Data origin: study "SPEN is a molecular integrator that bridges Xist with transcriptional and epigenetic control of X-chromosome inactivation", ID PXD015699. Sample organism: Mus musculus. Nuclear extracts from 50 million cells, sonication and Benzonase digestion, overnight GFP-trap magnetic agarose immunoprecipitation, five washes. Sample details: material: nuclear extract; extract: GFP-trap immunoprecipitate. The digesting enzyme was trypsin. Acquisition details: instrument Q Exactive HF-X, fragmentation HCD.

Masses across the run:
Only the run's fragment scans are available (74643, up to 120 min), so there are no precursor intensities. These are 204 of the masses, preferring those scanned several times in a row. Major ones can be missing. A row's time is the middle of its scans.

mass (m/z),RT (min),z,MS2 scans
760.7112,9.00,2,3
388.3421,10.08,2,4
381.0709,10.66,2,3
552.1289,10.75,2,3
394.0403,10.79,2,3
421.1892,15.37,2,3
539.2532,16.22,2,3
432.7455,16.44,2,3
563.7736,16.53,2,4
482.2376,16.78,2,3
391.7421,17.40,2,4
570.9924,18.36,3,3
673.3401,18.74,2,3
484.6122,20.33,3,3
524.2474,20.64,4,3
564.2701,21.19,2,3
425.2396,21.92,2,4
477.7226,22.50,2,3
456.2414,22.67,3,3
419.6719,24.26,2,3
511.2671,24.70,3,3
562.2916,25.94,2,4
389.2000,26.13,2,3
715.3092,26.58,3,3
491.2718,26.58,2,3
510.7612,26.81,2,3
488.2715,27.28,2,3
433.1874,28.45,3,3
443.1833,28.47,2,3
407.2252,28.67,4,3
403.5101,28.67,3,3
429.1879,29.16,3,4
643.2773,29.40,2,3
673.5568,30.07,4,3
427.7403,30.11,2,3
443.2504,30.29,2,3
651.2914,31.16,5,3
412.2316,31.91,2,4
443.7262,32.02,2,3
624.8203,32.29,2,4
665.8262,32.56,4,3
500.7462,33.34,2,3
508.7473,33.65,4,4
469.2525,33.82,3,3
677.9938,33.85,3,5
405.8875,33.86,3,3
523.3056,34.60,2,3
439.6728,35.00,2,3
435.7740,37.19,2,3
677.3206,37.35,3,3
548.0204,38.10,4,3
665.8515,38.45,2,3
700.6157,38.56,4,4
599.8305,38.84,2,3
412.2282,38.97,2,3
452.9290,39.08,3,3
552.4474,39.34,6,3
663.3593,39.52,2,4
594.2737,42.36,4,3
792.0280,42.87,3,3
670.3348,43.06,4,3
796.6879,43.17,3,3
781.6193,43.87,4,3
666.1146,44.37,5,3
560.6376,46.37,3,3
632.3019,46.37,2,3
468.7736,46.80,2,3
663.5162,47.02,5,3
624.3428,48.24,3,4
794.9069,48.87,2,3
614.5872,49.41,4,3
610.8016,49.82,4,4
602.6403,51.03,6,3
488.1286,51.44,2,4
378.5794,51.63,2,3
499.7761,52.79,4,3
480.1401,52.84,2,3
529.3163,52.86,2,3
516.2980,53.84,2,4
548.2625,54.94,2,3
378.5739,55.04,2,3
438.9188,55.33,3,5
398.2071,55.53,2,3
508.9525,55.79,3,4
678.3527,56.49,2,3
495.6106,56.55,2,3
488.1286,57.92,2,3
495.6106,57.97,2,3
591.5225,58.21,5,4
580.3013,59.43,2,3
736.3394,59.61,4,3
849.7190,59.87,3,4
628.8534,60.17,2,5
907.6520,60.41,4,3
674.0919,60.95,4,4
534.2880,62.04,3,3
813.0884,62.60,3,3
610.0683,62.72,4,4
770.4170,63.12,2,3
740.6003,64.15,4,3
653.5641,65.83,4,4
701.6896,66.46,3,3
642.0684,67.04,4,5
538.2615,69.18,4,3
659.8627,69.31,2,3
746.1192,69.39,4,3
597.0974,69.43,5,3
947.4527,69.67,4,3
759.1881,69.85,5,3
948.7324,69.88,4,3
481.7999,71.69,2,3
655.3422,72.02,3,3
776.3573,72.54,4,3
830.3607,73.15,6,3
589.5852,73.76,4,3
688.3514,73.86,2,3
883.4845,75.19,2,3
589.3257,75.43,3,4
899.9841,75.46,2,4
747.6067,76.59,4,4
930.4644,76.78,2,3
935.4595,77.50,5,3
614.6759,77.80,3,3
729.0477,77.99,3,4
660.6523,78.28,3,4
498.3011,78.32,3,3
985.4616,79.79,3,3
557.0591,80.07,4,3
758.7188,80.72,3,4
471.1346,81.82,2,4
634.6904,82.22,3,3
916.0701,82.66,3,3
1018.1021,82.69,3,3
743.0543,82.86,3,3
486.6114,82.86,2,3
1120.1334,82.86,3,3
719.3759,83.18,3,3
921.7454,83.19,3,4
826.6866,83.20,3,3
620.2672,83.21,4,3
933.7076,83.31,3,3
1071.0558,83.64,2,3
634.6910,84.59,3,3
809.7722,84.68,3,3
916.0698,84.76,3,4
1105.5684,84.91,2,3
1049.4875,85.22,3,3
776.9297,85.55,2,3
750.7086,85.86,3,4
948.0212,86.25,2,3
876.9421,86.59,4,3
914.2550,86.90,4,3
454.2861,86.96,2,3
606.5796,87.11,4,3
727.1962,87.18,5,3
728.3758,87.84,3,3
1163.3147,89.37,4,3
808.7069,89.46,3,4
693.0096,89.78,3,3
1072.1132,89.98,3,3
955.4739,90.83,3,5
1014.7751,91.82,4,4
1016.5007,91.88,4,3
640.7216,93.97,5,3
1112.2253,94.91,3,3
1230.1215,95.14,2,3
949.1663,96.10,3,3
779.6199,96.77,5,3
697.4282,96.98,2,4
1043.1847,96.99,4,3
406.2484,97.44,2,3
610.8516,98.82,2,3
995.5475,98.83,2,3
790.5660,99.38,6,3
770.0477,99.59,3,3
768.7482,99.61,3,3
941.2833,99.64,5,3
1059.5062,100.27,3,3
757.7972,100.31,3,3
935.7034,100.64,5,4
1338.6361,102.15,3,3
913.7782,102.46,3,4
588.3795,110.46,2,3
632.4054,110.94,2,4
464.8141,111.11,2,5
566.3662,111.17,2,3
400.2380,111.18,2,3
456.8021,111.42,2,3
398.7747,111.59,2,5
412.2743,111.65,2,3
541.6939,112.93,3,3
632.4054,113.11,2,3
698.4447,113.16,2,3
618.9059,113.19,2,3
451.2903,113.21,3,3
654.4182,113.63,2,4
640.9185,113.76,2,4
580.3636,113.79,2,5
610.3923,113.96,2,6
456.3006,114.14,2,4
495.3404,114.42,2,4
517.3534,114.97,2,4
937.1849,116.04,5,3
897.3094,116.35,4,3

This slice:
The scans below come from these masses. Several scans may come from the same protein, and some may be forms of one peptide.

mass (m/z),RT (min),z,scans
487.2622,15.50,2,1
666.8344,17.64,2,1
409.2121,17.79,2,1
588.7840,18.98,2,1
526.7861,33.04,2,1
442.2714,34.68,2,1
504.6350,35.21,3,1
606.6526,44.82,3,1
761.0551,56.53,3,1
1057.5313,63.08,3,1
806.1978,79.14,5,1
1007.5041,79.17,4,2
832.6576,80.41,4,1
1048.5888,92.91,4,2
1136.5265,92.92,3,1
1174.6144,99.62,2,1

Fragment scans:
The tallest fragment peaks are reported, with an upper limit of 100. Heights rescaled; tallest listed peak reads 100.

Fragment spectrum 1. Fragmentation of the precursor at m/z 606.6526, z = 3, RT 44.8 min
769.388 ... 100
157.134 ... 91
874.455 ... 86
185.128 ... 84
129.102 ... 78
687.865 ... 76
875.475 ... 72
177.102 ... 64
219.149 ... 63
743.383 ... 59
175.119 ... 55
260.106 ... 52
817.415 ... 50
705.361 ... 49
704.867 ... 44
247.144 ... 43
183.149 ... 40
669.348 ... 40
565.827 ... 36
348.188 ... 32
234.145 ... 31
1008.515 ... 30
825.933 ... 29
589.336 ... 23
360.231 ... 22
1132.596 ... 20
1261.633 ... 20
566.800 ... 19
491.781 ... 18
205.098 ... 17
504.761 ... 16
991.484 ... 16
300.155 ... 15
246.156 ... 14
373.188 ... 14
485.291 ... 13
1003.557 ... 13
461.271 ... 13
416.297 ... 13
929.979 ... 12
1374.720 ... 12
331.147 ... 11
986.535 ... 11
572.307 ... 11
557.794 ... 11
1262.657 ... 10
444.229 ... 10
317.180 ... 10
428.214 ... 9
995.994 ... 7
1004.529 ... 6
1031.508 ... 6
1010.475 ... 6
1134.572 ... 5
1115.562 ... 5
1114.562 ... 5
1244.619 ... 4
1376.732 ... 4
Putative peptide: LAMQLEEQASKQINSK - very high
Marked peaks: 157.13 a2, 185.13 b2, 129.10 y1-H2O, 687.87 y12++, 743.38 y13-NH3++, 817.42 y14++, 348.19 y3, 234.15 y2, 589.34 y5, 1132.60 y10, 1261.63 y11, 566.80 y10++, 373.19 int MQL, 1003.56 y9, 461.27 y4, 1374.72 y12, 986.54 y9-NH3, 572.31 y5-NH3, 557.79 y10-H2O++, 444.23 b4, 1115.56 y10-NH3, 1244.62 y11-NH3

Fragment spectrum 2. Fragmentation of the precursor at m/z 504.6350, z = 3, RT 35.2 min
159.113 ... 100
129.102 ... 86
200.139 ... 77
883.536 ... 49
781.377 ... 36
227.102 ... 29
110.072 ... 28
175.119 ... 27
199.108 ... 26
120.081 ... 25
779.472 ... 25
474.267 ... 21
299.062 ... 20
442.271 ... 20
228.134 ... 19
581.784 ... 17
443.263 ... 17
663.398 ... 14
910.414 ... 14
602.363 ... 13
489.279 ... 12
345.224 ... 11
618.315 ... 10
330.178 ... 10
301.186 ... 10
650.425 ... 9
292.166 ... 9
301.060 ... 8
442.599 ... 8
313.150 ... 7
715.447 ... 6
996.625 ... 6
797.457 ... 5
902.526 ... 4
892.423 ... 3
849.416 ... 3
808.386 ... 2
Putative peptide: SVNSKIPALKEGLR - very high
Marked peaks: 159.11 a2, 883.54 y8, 175.12 y1, 474.27 y4, 442.27 y8++, 443.26 int NSKI, 663.40 y12++, 602.36 y5, 345.22 y3, 330.18 int NSK, 442.60 y12+++, 715.45 y6, 996.63 y9, 797.46 b8

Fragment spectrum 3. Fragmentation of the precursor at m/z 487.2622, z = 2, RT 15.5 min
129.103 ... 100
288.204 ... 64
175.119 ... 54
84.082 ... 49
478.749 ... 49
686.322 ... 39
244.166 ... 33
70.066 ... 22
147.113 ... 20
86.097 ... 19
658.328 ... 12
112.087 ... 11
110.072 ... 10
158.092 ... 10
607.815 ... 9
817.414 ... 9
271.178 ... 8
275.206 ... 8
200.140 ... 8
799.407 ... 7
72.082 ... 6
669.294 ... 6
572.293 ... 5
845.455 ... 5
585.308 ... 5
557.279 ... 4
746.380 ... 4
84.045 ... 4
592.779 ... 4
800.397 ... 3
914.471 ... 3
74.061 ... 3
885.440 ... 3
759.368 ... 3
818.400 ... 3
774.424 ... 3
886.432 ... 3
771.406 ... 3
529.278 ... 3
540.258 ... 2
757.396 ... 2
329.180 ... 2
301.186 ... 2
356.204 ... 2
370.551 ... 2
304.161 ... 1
Putative peptide: RAQNSELR - very high
Marked peaks: 288.20 y2, 175.12 y1, 478.75 precursor-NH3++, 686.32 b6, 86.10 imm(L/I), 658.33 a6, 112.09 imm(R-NH3), 158.09 y1-NH3, 817.41 y7, 271.18 y2-NH3, 799.41 b7, 669.29 b6-NH3, 557.28 b5, 746.38 y6, 84.05 imm(E-H2O), 800.40 y7-NH3, 540.26 b5-NH3, 356.20 b3

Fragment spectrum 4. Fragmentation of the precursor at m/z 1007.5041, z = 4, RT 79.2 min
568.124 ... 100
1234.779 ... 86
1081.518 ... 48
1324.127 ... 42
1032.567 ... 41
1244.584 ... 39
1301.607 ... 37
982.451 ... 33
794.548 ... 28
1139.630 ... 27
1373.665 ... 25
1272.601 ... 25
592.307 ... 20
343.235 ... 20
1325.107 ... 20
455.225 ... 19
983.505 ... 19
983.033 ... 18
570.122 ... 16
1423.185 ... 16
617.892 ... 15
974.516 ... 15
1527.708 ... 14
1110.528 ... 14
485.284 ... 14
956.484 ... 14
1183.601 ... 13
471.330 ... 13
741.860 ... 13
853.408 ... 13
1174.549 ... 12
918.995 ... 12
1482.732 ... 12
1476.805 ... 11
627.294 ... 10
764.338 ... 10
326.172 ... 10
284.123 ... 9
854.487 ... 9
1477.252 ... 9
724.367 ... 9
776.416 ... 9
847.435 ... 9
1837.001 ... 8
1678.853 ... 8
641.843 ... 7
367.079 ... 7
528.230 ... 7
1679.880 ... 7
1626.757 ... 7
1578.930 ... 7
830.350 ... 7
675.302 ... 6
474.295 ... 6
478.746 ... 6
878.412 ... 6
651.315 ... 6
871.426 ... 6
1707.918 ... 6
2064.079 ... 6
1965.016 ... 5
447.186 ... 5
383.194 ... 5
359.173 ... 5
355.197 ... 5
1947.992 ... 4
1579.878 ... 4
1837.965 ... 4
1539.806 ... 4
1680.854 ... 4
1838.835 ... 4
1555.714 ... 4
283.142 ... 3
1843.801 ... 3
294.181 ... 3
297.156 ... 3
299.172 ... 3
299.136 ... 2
Putative peptide: VLEDSRQQVQVVGLQEYLVTCADDVIKM(ox)INMGSACR - very low; VLEDSRQQVQVVGLQEYLVTCADDVIKMINM(ox)GSACR - very low
Marked peaks (first sequence): 592.31 b10++, 956.48 b8, 1183.60 b10, 1174.55 y21++, 776.42 b14++, 641.84 b11++, 1679.88 b15, 478.75 b8++, 1843.80 y17

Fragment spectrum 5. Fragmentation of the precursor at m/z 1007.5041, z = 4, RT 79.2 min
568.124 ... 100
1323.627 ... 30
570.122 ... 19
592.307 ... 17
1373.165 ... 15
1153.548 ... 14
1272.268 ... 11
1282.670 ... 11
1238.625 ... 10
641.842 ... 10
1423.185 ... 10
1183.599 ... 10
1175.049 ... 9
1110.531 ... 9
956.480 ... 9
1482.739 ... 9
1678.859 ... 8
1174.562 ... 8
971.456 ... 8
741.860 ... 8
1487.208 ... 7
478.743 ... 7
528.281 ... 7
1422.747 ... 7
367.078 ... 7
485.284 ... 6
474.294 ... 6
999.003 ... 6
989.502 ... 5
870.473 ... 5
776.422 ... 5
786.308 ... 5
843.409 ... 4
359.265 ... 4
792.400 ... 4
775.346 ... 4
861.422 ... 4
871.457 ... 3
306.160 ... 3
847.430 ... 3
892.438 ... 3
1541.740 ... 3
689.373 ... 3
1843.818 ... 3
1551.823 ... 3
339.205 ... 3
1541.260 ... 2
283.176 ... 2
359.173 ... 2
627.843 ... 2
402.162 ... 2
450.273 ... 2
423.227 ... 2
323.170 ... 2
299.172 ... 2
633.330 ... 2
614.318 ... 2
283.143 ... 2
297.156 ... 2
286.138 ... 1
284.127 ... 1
Putative peptide: VLEDSRQQVQVVGLQEYLVTCADDVIKM(ox)INMGSACR - low; VLEDSRQQVQVVGLQEYLVTCADDVIKMINM(ox)GSACR - low
Marked peaks (first sequence): 1323.63 y24++, 592.31 b10++, 1373.17 y25++, 1272.27 y34+++, 1282.67 b11, 641.84 b11++, 1183.60 b10, 956.48 b8, 1174.56 y21++, 478.74 b8++, 528.28 b9++, 776.42 b14++, 1843.82 y17, 1551.82 b14, 359.17 int INM, 299.17 int GLQ, 633.33 b11-NH3++

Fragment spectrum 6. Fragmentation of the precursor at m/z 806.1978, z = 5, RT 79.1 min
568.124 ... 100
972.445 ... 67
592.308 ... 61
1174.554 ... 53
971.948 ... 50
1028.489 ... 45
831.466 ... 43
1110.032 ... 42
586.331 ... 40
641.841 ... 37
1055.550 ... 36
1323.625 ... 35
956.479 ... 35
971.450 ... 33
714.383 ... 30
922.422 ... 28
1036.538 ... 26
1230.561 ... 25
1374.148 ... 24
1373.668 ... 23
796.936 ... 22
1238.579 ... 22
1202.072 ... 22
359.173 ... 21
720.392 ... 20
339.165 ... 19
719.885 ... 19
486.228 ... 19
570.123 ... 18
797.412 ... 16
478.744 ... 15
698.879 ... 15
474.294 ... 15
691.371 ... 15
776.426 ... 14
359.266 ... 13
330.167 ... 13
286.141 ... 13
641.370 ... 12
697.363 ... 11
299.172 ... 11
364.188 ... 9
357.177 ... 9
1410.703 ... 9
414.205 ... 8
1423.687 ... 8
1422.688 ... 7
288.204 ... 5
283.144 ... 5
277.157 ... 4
Putative peptide: VLEDSRQQVQVVGLQEYLVTCADDVIKM(ox)INMGSACR - low; VLEDSRQQVQVVGLQEYLVTCADDVIKMINM(ox)GSACR - very low
Marked peaks (first sequence): 972.45 y18++ 13C, 592.31 b10++, 1174.55 y21++, 971.95 y18++, 1028.49 y19++, 831.47 b15-H2O++, 1110.03 y20++, 641.84 b11++, 1055.55 b9, 1323.63 y24++, 956.48 b8, 922.42 y17++, 1238.58 y22++, 359.17 int INM, 720.39 b13++ 13C, 719.89 b13++, 478.74 b8++, 691.37 b12++, 776.43 b14++, 299.17 int GLQ, 1422.69 y26++, 277.16 int YL

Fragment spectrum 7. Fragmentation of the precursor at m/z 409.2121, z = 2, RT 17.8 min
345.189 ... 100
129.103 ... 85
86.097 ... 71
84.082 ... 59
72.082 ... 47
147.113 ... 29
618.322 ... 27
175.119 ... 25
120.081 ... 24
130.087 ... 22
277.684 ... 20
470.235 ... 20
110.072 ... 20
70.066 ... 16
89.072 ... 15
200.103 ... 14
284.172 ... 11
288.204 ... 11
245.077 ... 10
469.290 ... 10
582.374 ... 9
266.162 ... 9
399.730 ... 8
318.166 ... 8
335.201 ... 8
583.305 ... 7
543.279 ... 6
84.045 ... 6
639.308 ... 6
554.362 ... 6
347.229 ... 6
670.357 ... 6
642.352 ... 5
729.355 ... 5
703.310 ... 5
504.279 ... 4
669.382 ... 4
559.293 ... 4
Against scan 3, this peptide measures about 156.10 Da lighter. Recurring here: that scan's y1 and y2. Shifted by that mass: scan 3's b3 to 200.10 (b2 here).
Putative peptide: AQNSELR - high
Marked peaks: 86.10 imm(L/I), 618.32 y5, 175.12 y1, 200.10 b2, 288.20 y2, 84.05 imm(E-H2O), 729.36 y6-NH3, 504.28 y4

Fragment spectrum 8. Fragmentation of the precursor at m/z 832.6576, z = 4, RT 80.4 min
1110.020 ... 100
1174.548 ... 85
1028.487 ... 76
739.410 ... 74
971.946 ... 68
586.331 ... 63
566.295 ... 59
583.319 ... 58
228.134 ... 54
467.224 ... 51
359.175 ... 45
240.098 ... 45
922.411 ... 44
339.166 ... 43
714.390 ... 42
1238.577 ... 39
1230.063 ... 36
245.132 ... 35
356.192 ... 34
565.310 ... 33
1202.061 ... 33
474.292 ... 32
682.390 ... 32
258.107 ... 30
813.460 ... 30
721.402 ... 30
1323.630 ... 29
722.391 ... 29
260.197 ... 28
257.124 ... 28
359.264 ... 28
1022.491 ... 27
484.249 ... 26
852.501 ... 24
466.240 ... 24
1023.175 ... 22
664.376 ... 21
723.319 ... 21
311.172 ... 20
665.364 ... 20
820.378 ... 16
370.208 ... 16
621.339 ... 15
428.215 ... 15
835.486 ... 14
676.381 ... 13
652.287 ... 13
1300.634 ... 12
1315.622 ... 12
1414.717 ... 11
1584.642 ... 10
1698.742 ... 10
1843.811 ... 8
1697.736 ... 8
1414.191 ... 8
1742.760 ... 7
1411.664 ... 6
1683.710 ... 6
Putative peptide: QQVQVVGLQEYLVTCADDVIKM(ox)INMGSACR - low; QQVQVVGLQEYLVTCADDVIKMINM(ox)GSACR - low
Marked peaks (first sequence): 1110.02 y20++, 1174.55 y21++, 1028.49 y19++, 739.41 b7, 971.95 y18++, 566.30 b5-NH3, 583.32 b5, 228.13 int QV, 467.22 b4-NH3, 359.18 int INM, 240.10 b2-NH3, 922.41 y17++, 339.17 b3-NH3, 1238.58 y22++, 1230.06 y22-NH3++, 356.19 b3, 565.31 b5-H2O, 682.39 b6, 258.11 int QE, 721.40 b7-H2O, 1323.63 y24++, 722.39 b7-NH3, 257.12 b2, 484.25 b4, 852.50 b8, 466.24 b4-H2O, 664.38 b6-H2O, 665.36 b6-NH3, 820.38 y15++, 428.22 int GLQE, 1843.81 y17, 1414.19 y26-NH3++, 1742.76 y16

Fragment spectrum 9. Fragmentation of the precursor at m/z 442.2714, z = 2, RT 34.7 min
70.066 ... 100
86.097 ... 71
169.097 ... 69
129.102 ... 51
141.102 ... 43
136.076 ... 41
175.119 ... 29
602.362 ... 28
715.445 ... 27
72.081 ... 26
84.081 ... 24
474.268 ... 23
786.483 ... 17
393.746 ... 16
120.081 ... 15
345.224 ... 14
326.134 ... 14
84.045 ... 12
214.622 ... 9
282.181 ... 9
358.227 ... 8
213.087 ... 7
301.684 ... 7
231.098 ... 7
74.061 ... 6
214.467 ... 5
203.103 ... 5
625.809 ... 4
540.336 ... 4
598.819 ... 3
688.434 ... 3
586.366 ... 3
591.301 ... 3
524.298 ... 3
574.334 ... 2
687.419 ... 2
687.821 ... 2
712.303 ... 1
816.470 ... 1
Relative to scan 2, this peptide measures about 628.35 Da lighter. Shared peaks include scan 2's y1, y3, y4, y5 and y6. Moved by the same mass: scan 2's b8 to 169.10 (b2 here).
Putative peptide: PALKEGLR - very high
Marked peaks: 70.07 imm(P), 86.10 imm(L/I), 169.10 b2, 141.10 a2, 175.12 y1, 602.36 y5, 715.45 y6, 84.08 imm(K-NH3), 474.27 y4, 786.48 y7, 393.75 y7++, 345.22 y3, 84.05 imm(E-H2O), 282.18 b3, 358.23 y6++, 301.68 y5++

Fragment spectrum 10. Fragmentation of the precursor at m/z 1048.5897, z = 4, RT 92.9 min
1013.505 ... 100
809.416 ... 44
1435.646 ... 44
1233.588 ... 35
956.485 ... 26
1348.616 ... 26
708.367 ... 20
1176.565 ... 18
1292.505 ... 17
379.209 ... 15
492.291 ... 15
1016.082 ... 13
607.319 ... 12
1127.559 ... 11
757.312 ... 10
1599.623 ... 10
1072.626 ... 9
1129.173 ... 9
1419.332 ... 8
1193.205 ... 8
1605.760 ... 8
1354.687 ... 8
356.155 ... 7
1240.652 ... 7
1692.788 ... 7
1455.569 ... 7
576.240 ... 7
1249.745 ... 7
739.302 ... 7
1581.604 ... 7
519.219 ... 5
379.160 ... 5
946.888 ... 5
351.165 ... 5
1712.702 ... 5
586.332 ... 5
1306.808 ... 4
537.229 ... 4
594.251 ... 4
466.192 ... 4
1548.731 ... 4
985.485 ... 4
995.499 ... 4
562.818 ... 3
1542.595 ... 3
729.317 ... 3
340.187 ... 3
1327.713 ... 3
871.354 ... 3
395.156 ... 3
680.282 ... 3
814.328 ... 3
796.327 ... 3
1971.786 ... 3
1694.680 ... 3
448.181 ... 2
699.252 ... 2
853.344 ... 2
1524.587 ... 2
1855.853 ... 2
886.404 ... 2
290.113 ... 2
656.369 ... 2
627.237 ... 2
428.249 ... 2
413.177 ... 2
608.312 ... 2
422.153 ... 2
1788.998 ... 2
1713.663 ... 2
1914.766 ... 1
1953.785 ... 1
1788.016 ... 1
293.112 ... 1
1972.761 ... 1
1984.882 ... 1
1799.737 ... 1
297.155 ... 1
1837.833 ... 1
Putative peptide: GKEIDIDDVAAINPELLQLLPLRPKDSLPLQENVTVPK - high
Marked peaks: 1016.08 y18++, 1127.56 b11, 1072.63 y19++, 1129.17 y20++, 1419.33 y25++, 1193.21 y21++, 1354.69 b13, 1240.65 b12, 1249.75 y22++, 985.49 b9, 562.82 y10++, 886.40 b8, 656.37 b6, 428.25 b4, 297.16 b3-H2O

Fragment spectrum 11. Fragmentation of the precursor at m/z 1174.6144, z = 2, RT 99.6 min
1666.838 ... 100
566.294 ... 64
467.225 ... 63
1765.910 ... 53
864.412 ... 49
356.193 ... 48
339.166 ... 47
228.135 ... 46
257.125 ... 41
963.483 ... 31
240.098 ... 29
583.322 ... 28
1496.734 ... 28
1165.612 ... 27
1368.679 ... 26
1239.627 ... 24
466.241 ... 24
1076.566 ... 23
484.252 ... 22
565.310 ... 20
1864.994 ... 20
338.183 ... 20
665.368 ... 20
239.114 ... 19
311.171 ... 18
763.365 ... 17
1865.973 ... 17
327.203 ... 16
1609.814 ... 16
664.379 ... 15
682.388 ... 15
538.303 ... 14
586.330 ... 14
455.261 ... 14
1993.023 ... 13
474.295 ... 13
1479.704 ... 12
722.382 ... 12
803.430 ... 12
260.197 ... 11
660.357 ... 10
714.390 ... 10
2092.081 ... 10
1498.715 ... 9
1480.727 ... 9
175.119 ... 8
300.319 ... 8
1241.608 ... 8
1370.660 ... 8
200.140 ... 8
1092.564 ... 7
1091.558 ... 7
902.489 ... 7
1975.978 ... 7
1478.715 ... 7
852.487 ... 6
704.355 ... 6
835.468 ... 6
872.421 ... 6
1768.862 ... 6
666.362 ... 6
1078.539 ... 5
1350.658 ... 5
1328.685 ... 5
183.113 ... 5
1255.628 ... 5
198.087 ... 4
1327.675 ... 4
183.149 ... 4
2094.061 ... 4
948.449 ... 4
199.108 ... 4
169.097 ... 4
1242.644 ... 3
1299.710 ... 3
Putative peptide: QQVQVVGLQEYLVTCADDVIK - very high
Marked peaks: 1666.84 y15, 566.29 b5-NH3, 467.23 b4-NH3, 1765.91 y16, 864.41 y8, 356.19 b3, 339.17 b3-NH3, 228.14 int QV, 257.13 b2, 963.48 y9, 240.10 b2-NH3, 583.32 b5, 1496.73 y13, 1165.61 precursor-H2O++, 1368.68 y12, 1239.63 y11, 466.24 b4-H2O, 1076.57 y10, 484.25 b4, 565.31 b5-H2O, 338.18 b3-H2O, 665.37 b6-NH3, 239.11 b2-H2O, 763.37 y7, 327.20 int VQV, 1609.81 y14, 664.38 b6-H2O, 682.39 b6, 455.26 int QVQV, 1993.02 y18, 474.30 y4, 1479.70 y13-NH3, 722.38 b7-NH3, 260.20 y2, 660.36 y6, 200.14 int QV-CO, 1092.56 b10-NH3, 1478.72 y13-H2O, 852.49 b8, 835.47 b8-NH3, 1350.66 y12-H2O, 1255.63 b11-NH3

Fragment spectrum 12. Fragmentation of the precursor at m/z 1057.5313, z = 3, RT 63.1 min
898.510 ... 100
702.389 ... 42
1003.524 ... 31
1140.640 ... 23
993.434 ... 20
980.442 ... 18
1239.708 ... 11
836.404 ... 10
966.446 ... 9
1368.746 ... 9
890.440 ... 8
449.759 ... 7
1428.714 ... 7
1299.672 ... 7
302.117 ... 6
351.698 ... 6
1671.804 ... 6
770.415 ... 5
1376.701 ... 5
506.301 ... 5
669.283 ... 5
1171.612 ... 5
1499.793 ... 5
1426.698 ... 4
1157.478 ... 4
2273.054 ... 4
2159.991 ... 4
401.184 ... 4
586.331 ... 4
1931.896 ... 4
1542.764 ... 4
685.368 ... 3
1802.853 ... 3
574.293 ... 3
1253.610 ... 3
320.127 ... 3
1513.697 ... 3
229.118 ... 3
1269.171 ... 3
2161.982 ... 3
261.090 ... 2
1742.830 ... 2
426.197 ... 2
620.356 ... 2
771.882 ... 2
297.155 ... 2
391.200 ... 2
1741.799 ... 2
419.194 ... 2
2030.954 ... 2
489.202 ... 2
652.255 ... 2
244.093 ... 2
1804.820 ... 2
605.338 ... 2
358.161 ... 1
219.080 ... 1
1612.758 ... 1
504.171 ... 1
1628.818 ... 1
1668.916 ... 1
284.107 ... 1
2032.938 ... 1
Putative peptide: MSTVSEVRIPAQENEMEVELPVPTNSRK - very high
Marked peaks: 898.51 y8, 702.39 y6, 1003.52 b9, 1140.64 y10, 1239.71 y11, 836.40 b15++, 966.45 b17++, 1368.75 y12, 890.44 b8, 449.76 y8++, 1428.71 b13, 1299.67 b12, 302.12 b3-H2O, 351.70 y6++, 1671.80 b15, 1376.70 y24++, 506.30 y9++, 669.28 int PAQENE, 1171.61 b11, 1499.79 y13, 2159.99 b19, 401.18 b4-H2O, 1931.90 b17, 1542.76 b14, 685.37 y6-NH3, 1802.85 b16, 320.13 b3, 229.12 int EV, 261.09 int EM, 426.20 int PAQE, 620.36 y11++, 771.88 b14++, 297.16 int PAQ, 391.20 a4, 419.19 b4, 2030.95 b18, 489.20 int EMEV, 244.09 int EN, 605.34 y5, 358.16 int EVE, 219.08 b2, 1628.82 y14

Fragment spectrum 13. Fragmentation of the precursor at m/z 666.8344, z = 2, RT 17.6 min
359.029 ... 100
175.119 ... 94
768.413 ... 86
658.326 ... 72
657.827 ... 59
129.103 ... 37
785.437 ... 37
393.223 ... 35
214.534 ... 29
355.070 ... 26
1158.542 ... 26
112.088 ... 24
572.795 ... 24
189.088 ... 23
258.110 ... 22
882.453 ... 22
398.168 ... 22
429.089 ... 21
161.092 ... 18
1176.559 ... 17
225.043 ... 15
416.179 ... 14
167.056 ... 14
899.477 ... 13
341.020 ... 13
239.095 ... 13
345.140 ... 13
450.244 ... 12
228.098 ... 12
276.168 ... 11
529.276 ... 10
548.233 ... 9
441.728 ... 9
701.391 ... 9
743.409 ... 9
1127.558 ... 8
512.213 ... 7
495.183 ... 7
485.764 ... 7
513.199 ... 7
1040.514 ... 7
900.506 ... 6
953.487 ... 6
Putative peptide: STSSANPGNSVRR - very high
Marked peaks: 175.12 y1, 768.41 y7-NH3, 658.33 precursor-NH3++, 657.83 precursor-H2O++, 785.44 y7, 393.22 y7++, 1158.54 b12, 112.09 imm(R-NH3), 572.80 y11++, 189.09 b2, 258.11 b3-H2O, 882.45 y8-NH3, 161.09 a2, 416.18 b5-H2O, 899.48 y8, 345.14 b4-H2O, 450.24 y8++, 529.28 y10++, 548.23 b6, 441.73 y8-NH3++, 1127.56 y11-NH3, 485.76 y9++, 1040.51 y10-NH3, 953.49 y9-NH3

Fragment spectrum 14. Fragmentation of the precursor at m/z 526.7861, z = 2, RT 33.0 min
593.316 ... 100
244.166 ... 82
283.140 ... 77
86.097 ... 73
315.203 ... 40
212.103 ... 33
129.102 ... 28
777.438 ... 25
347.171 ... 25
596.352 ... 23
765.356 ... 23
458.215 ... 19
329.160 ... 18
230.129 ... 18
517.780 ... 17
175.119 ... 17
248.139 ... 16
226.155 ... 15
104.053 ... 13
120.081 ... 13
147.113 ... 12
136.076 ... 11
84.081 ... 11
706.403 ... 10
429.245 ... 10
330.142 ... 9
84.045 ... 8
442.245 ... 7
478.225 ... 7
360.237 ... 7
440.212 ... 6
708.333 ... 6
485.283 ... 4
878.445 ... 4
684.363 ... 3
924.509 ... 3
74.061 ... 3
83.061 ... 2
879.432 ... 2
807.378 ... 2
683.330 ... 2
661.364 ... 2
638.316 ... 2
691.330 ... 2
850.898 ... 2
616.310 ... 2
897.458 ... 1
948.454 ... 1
Putative peptide: QFAIPSHPR - very high
Marked peaks: 593.32 y5, 86.10 imm(L/I), 777.44 y7, 347.17 b3, 329.16 b3-H2O, 517.78 precursor-H2O++, 175.12 y1, 248.14 a2, 120.08 imm(F), 706.40 y6, 330.14 b3-NH3, 84.05 imm(Q-NH3), 442.25 b4-H2O, 878.45 b8, 924.51 y8

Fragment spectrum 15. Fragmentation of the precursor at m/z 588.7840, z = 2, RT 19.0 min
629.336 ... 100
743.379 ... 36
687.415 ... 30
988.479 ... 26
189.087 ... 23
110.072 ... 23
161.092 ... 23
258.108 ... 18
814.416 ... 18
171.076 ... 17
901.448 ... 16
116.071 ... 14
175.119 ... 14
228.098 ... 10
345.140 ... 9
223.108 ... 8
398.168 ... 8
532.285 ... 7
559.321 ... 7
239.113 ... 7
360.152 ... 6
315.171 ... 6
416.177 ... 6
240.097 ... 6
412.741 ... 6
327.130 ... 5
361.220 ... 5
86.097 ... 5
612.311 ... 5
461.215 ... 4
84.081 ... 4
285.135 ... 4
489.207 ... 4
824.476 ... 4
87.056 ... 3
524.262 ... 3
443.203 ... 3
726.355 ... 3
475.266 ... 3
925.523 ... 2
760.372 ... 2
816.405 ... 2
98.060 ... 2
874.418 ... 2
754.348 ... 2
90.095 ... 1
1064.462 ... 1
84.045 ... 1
Against scan 13, the neutral mass is about 156.10 Da lighter. Recurring here: that scan's b2 and y1. Moved by the same mass, divided by the ion's charge: that scan's y7 to 629.34 (y6 here), y7++ to 315.17 (y6++ here), y8 to 743.38 (y7 here).
Putative peptide: STSSANPGNSVR - very high
Marked peaks: 629.34 y6, 743.38 y7, 988.48 y10, 189.09 b2, 161.09 a2, 258.11 b3-H2O, 814.42 y8, 171.08 b2-H2O, 901.45 y9, 175.12 y1, 345.14 b4-H2O, 532.29 y5, 360.15 int SSAN, 315.17 y6++, 416.18 b5-H2O, 361.22 y3, 612.31 y6-NH3, 87.06 imm(N), 726.36 y7-NH3, 475.27 y4

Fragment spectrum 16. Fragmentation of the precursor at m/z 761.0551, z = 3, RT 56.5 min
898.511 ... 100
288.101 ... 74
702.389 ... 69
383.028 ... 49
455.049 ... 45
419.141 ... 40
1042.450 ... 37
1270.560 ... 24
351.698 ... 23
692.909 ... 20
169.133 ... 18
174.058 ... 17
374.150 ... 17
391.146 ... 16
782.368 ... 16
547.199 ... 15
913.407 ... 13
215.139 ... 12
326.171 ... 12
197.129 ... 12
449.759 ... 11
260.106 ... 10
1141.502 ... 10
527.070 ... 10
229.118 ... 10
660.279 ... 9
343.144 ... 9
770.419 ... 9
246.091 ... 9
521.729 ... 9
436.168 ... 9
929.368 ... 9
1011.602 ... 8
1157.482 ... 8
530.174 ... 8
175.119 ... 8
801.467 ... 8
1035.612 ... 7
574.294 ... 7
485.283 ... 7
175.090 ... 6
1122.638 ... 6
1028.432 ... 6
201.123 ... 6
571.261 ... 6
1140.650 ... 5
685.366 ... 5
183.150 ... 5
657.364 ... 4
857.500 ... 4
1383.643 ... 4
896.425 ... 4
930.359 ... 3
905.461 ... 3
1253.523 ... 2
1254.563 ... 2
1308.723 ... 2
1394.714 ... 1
Relative to scan 12, the neutral mass is about 889.43 Da lighter. Recurring here: that scan's y6, y6++, y8 and y8++. Moved by the same mass: scan 12's b15 to 782.37 (b7 here), b16 to 913.41 (b8 here), b17 to 1042.45 (b9 here), b19 to 1270.56 (b11 here).
Putative peptide: IPAQENEMEVELPVPTNSRK - high
Marked peaks: 898.51 y8, 702.39 y6, 1042.45 b9, 1270.56 b11, 351.70 y6++, 782.37 b7, 913.41 b8, 449.76 y8++, 1011.60 y9, 685.37 y6-NH3, 183.15 a2, 1383.64 b12

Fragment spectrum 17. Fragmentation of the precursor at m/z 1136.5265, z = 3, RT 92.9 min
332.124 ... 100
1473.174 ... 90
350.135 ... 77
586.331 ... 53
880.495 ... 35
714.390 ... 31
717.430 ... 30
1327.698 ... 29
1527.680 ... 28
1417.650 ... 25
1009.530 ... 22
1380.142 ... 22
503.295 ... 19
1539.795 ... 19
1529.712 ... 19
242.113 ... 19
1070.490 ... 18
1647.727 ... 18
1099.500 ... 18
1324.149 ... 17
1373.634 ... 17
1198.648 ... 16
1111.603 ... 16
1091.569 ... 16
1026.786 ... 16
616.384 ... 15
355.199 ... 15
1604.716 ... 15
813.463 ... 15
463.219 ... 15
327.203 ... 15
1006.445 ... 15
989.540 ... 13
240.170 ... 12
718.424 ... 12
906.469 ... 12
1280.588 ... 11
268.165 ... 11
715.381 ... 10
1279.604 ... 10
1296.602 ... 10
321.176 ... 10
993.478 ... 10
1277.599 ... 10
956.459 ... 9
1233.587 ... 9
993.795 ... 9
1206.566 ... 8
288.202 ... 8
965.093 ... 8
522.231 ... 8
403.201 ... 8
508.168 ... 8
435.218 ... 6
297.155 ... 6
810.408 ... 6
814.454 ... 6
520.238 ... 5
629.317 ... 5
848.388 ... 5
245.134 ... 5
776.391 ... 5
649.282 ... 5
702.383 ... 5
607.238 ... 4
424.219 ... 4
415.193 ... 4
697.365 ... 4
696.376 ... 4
Putative peptide: DSFIGENSRTCM(ox)IAMISPGIS(-h2o)SCEYTLNTLR - very low; DSFIGENSRTCM(ox)IAMISPGISS(-h2o)CEYTLNTLR - very low; DSFIGENSRTCMIAM(ox)ISPGIS(-h2o)SCEYTLNTLR - very low
Marked peaks (first sequence): 332.12 b3-H2O, 1473.17 y27++, 350.14 b3, 880.50 y7, 717.43 y6, 1009.53 y8, 1380.14 y25++, 503.30 y4, 1529.71 y28++, 242.11 int SPG, 1070.49 b20++, 616.38 y5, 355.20 int ISPG, 463.22 b4, 1006.45 b9, 268.17 int PGI, 1279.60 y23++, 288.20 y2, 403.20 int AMIS, 520.24 b5, 649.28 b6, 424.22 int PGIS(-h2o)S

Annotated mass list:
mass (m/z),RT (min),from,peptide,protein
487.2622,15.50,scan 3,RAQNSELR,Kif2c
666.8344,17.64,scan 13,STSSANPGNSVRR,Kif2c
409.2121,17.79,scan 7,AQNSELR,Kif2c
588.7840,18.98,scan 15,STSSANPGNSVR,Kif2c
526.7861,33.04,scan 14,QFAIPSHPR,Kif2c
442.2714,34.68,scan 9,PALKEGLR,Kif2c
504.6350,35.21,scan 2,SVNSKIPALKEGLR,Kif2c
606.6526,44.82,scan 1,LAMQLEEQASKQINSK,Kif2c
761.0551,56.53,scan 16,IPAQENEMEVELPVPTNSRK,Kif2c
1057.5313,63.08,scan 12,MSTVSEVRIPAQENEMEVELPVPTNSRK,Kif2c
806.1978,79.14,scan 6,VLEDSRQQVQVVGLQEYLVTCADDVIKM(ox)INMGSACR (site uncertain),Kif2c
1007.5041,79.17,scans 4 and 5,VLEDSRQQVQVVGLQEYLVTCADDVIKM(ox)INMGSACR (site uncertain),Kif2c
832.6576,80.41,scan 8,QQVQVVGLQEYLVTCADDVIKM(ox)INMGSACR (site uncertain),Kif2c
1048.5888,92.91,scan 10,GKEIDIDDVAAINPELLQLLPLRPKDSLPLQENVTVPK,Kif2c
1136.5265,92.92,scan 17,DSFIGENSRTCM(ox)IAMISPGIS(-h2o)SCEYTLNTLR (only a guess),"Kif2c, if the peptide is right"
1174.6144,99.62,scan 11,QQVQVVGLQEYLVTCADDVIK,Kif2c

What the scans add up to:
- Scans 1, 2, 3, 5, 6, 7, 8, 9, 10, 11, 12, 13, 14, 15 and 16: 14 peptides of Kinesin-like protein KIF2C (Kif2c, Q922S8). These scans cover residues 50-87, 92-105, 111-147, 174-186, 205-212, 417-452 and 702-717 of its 721 residues. Scans 4 and 17 may belong here too.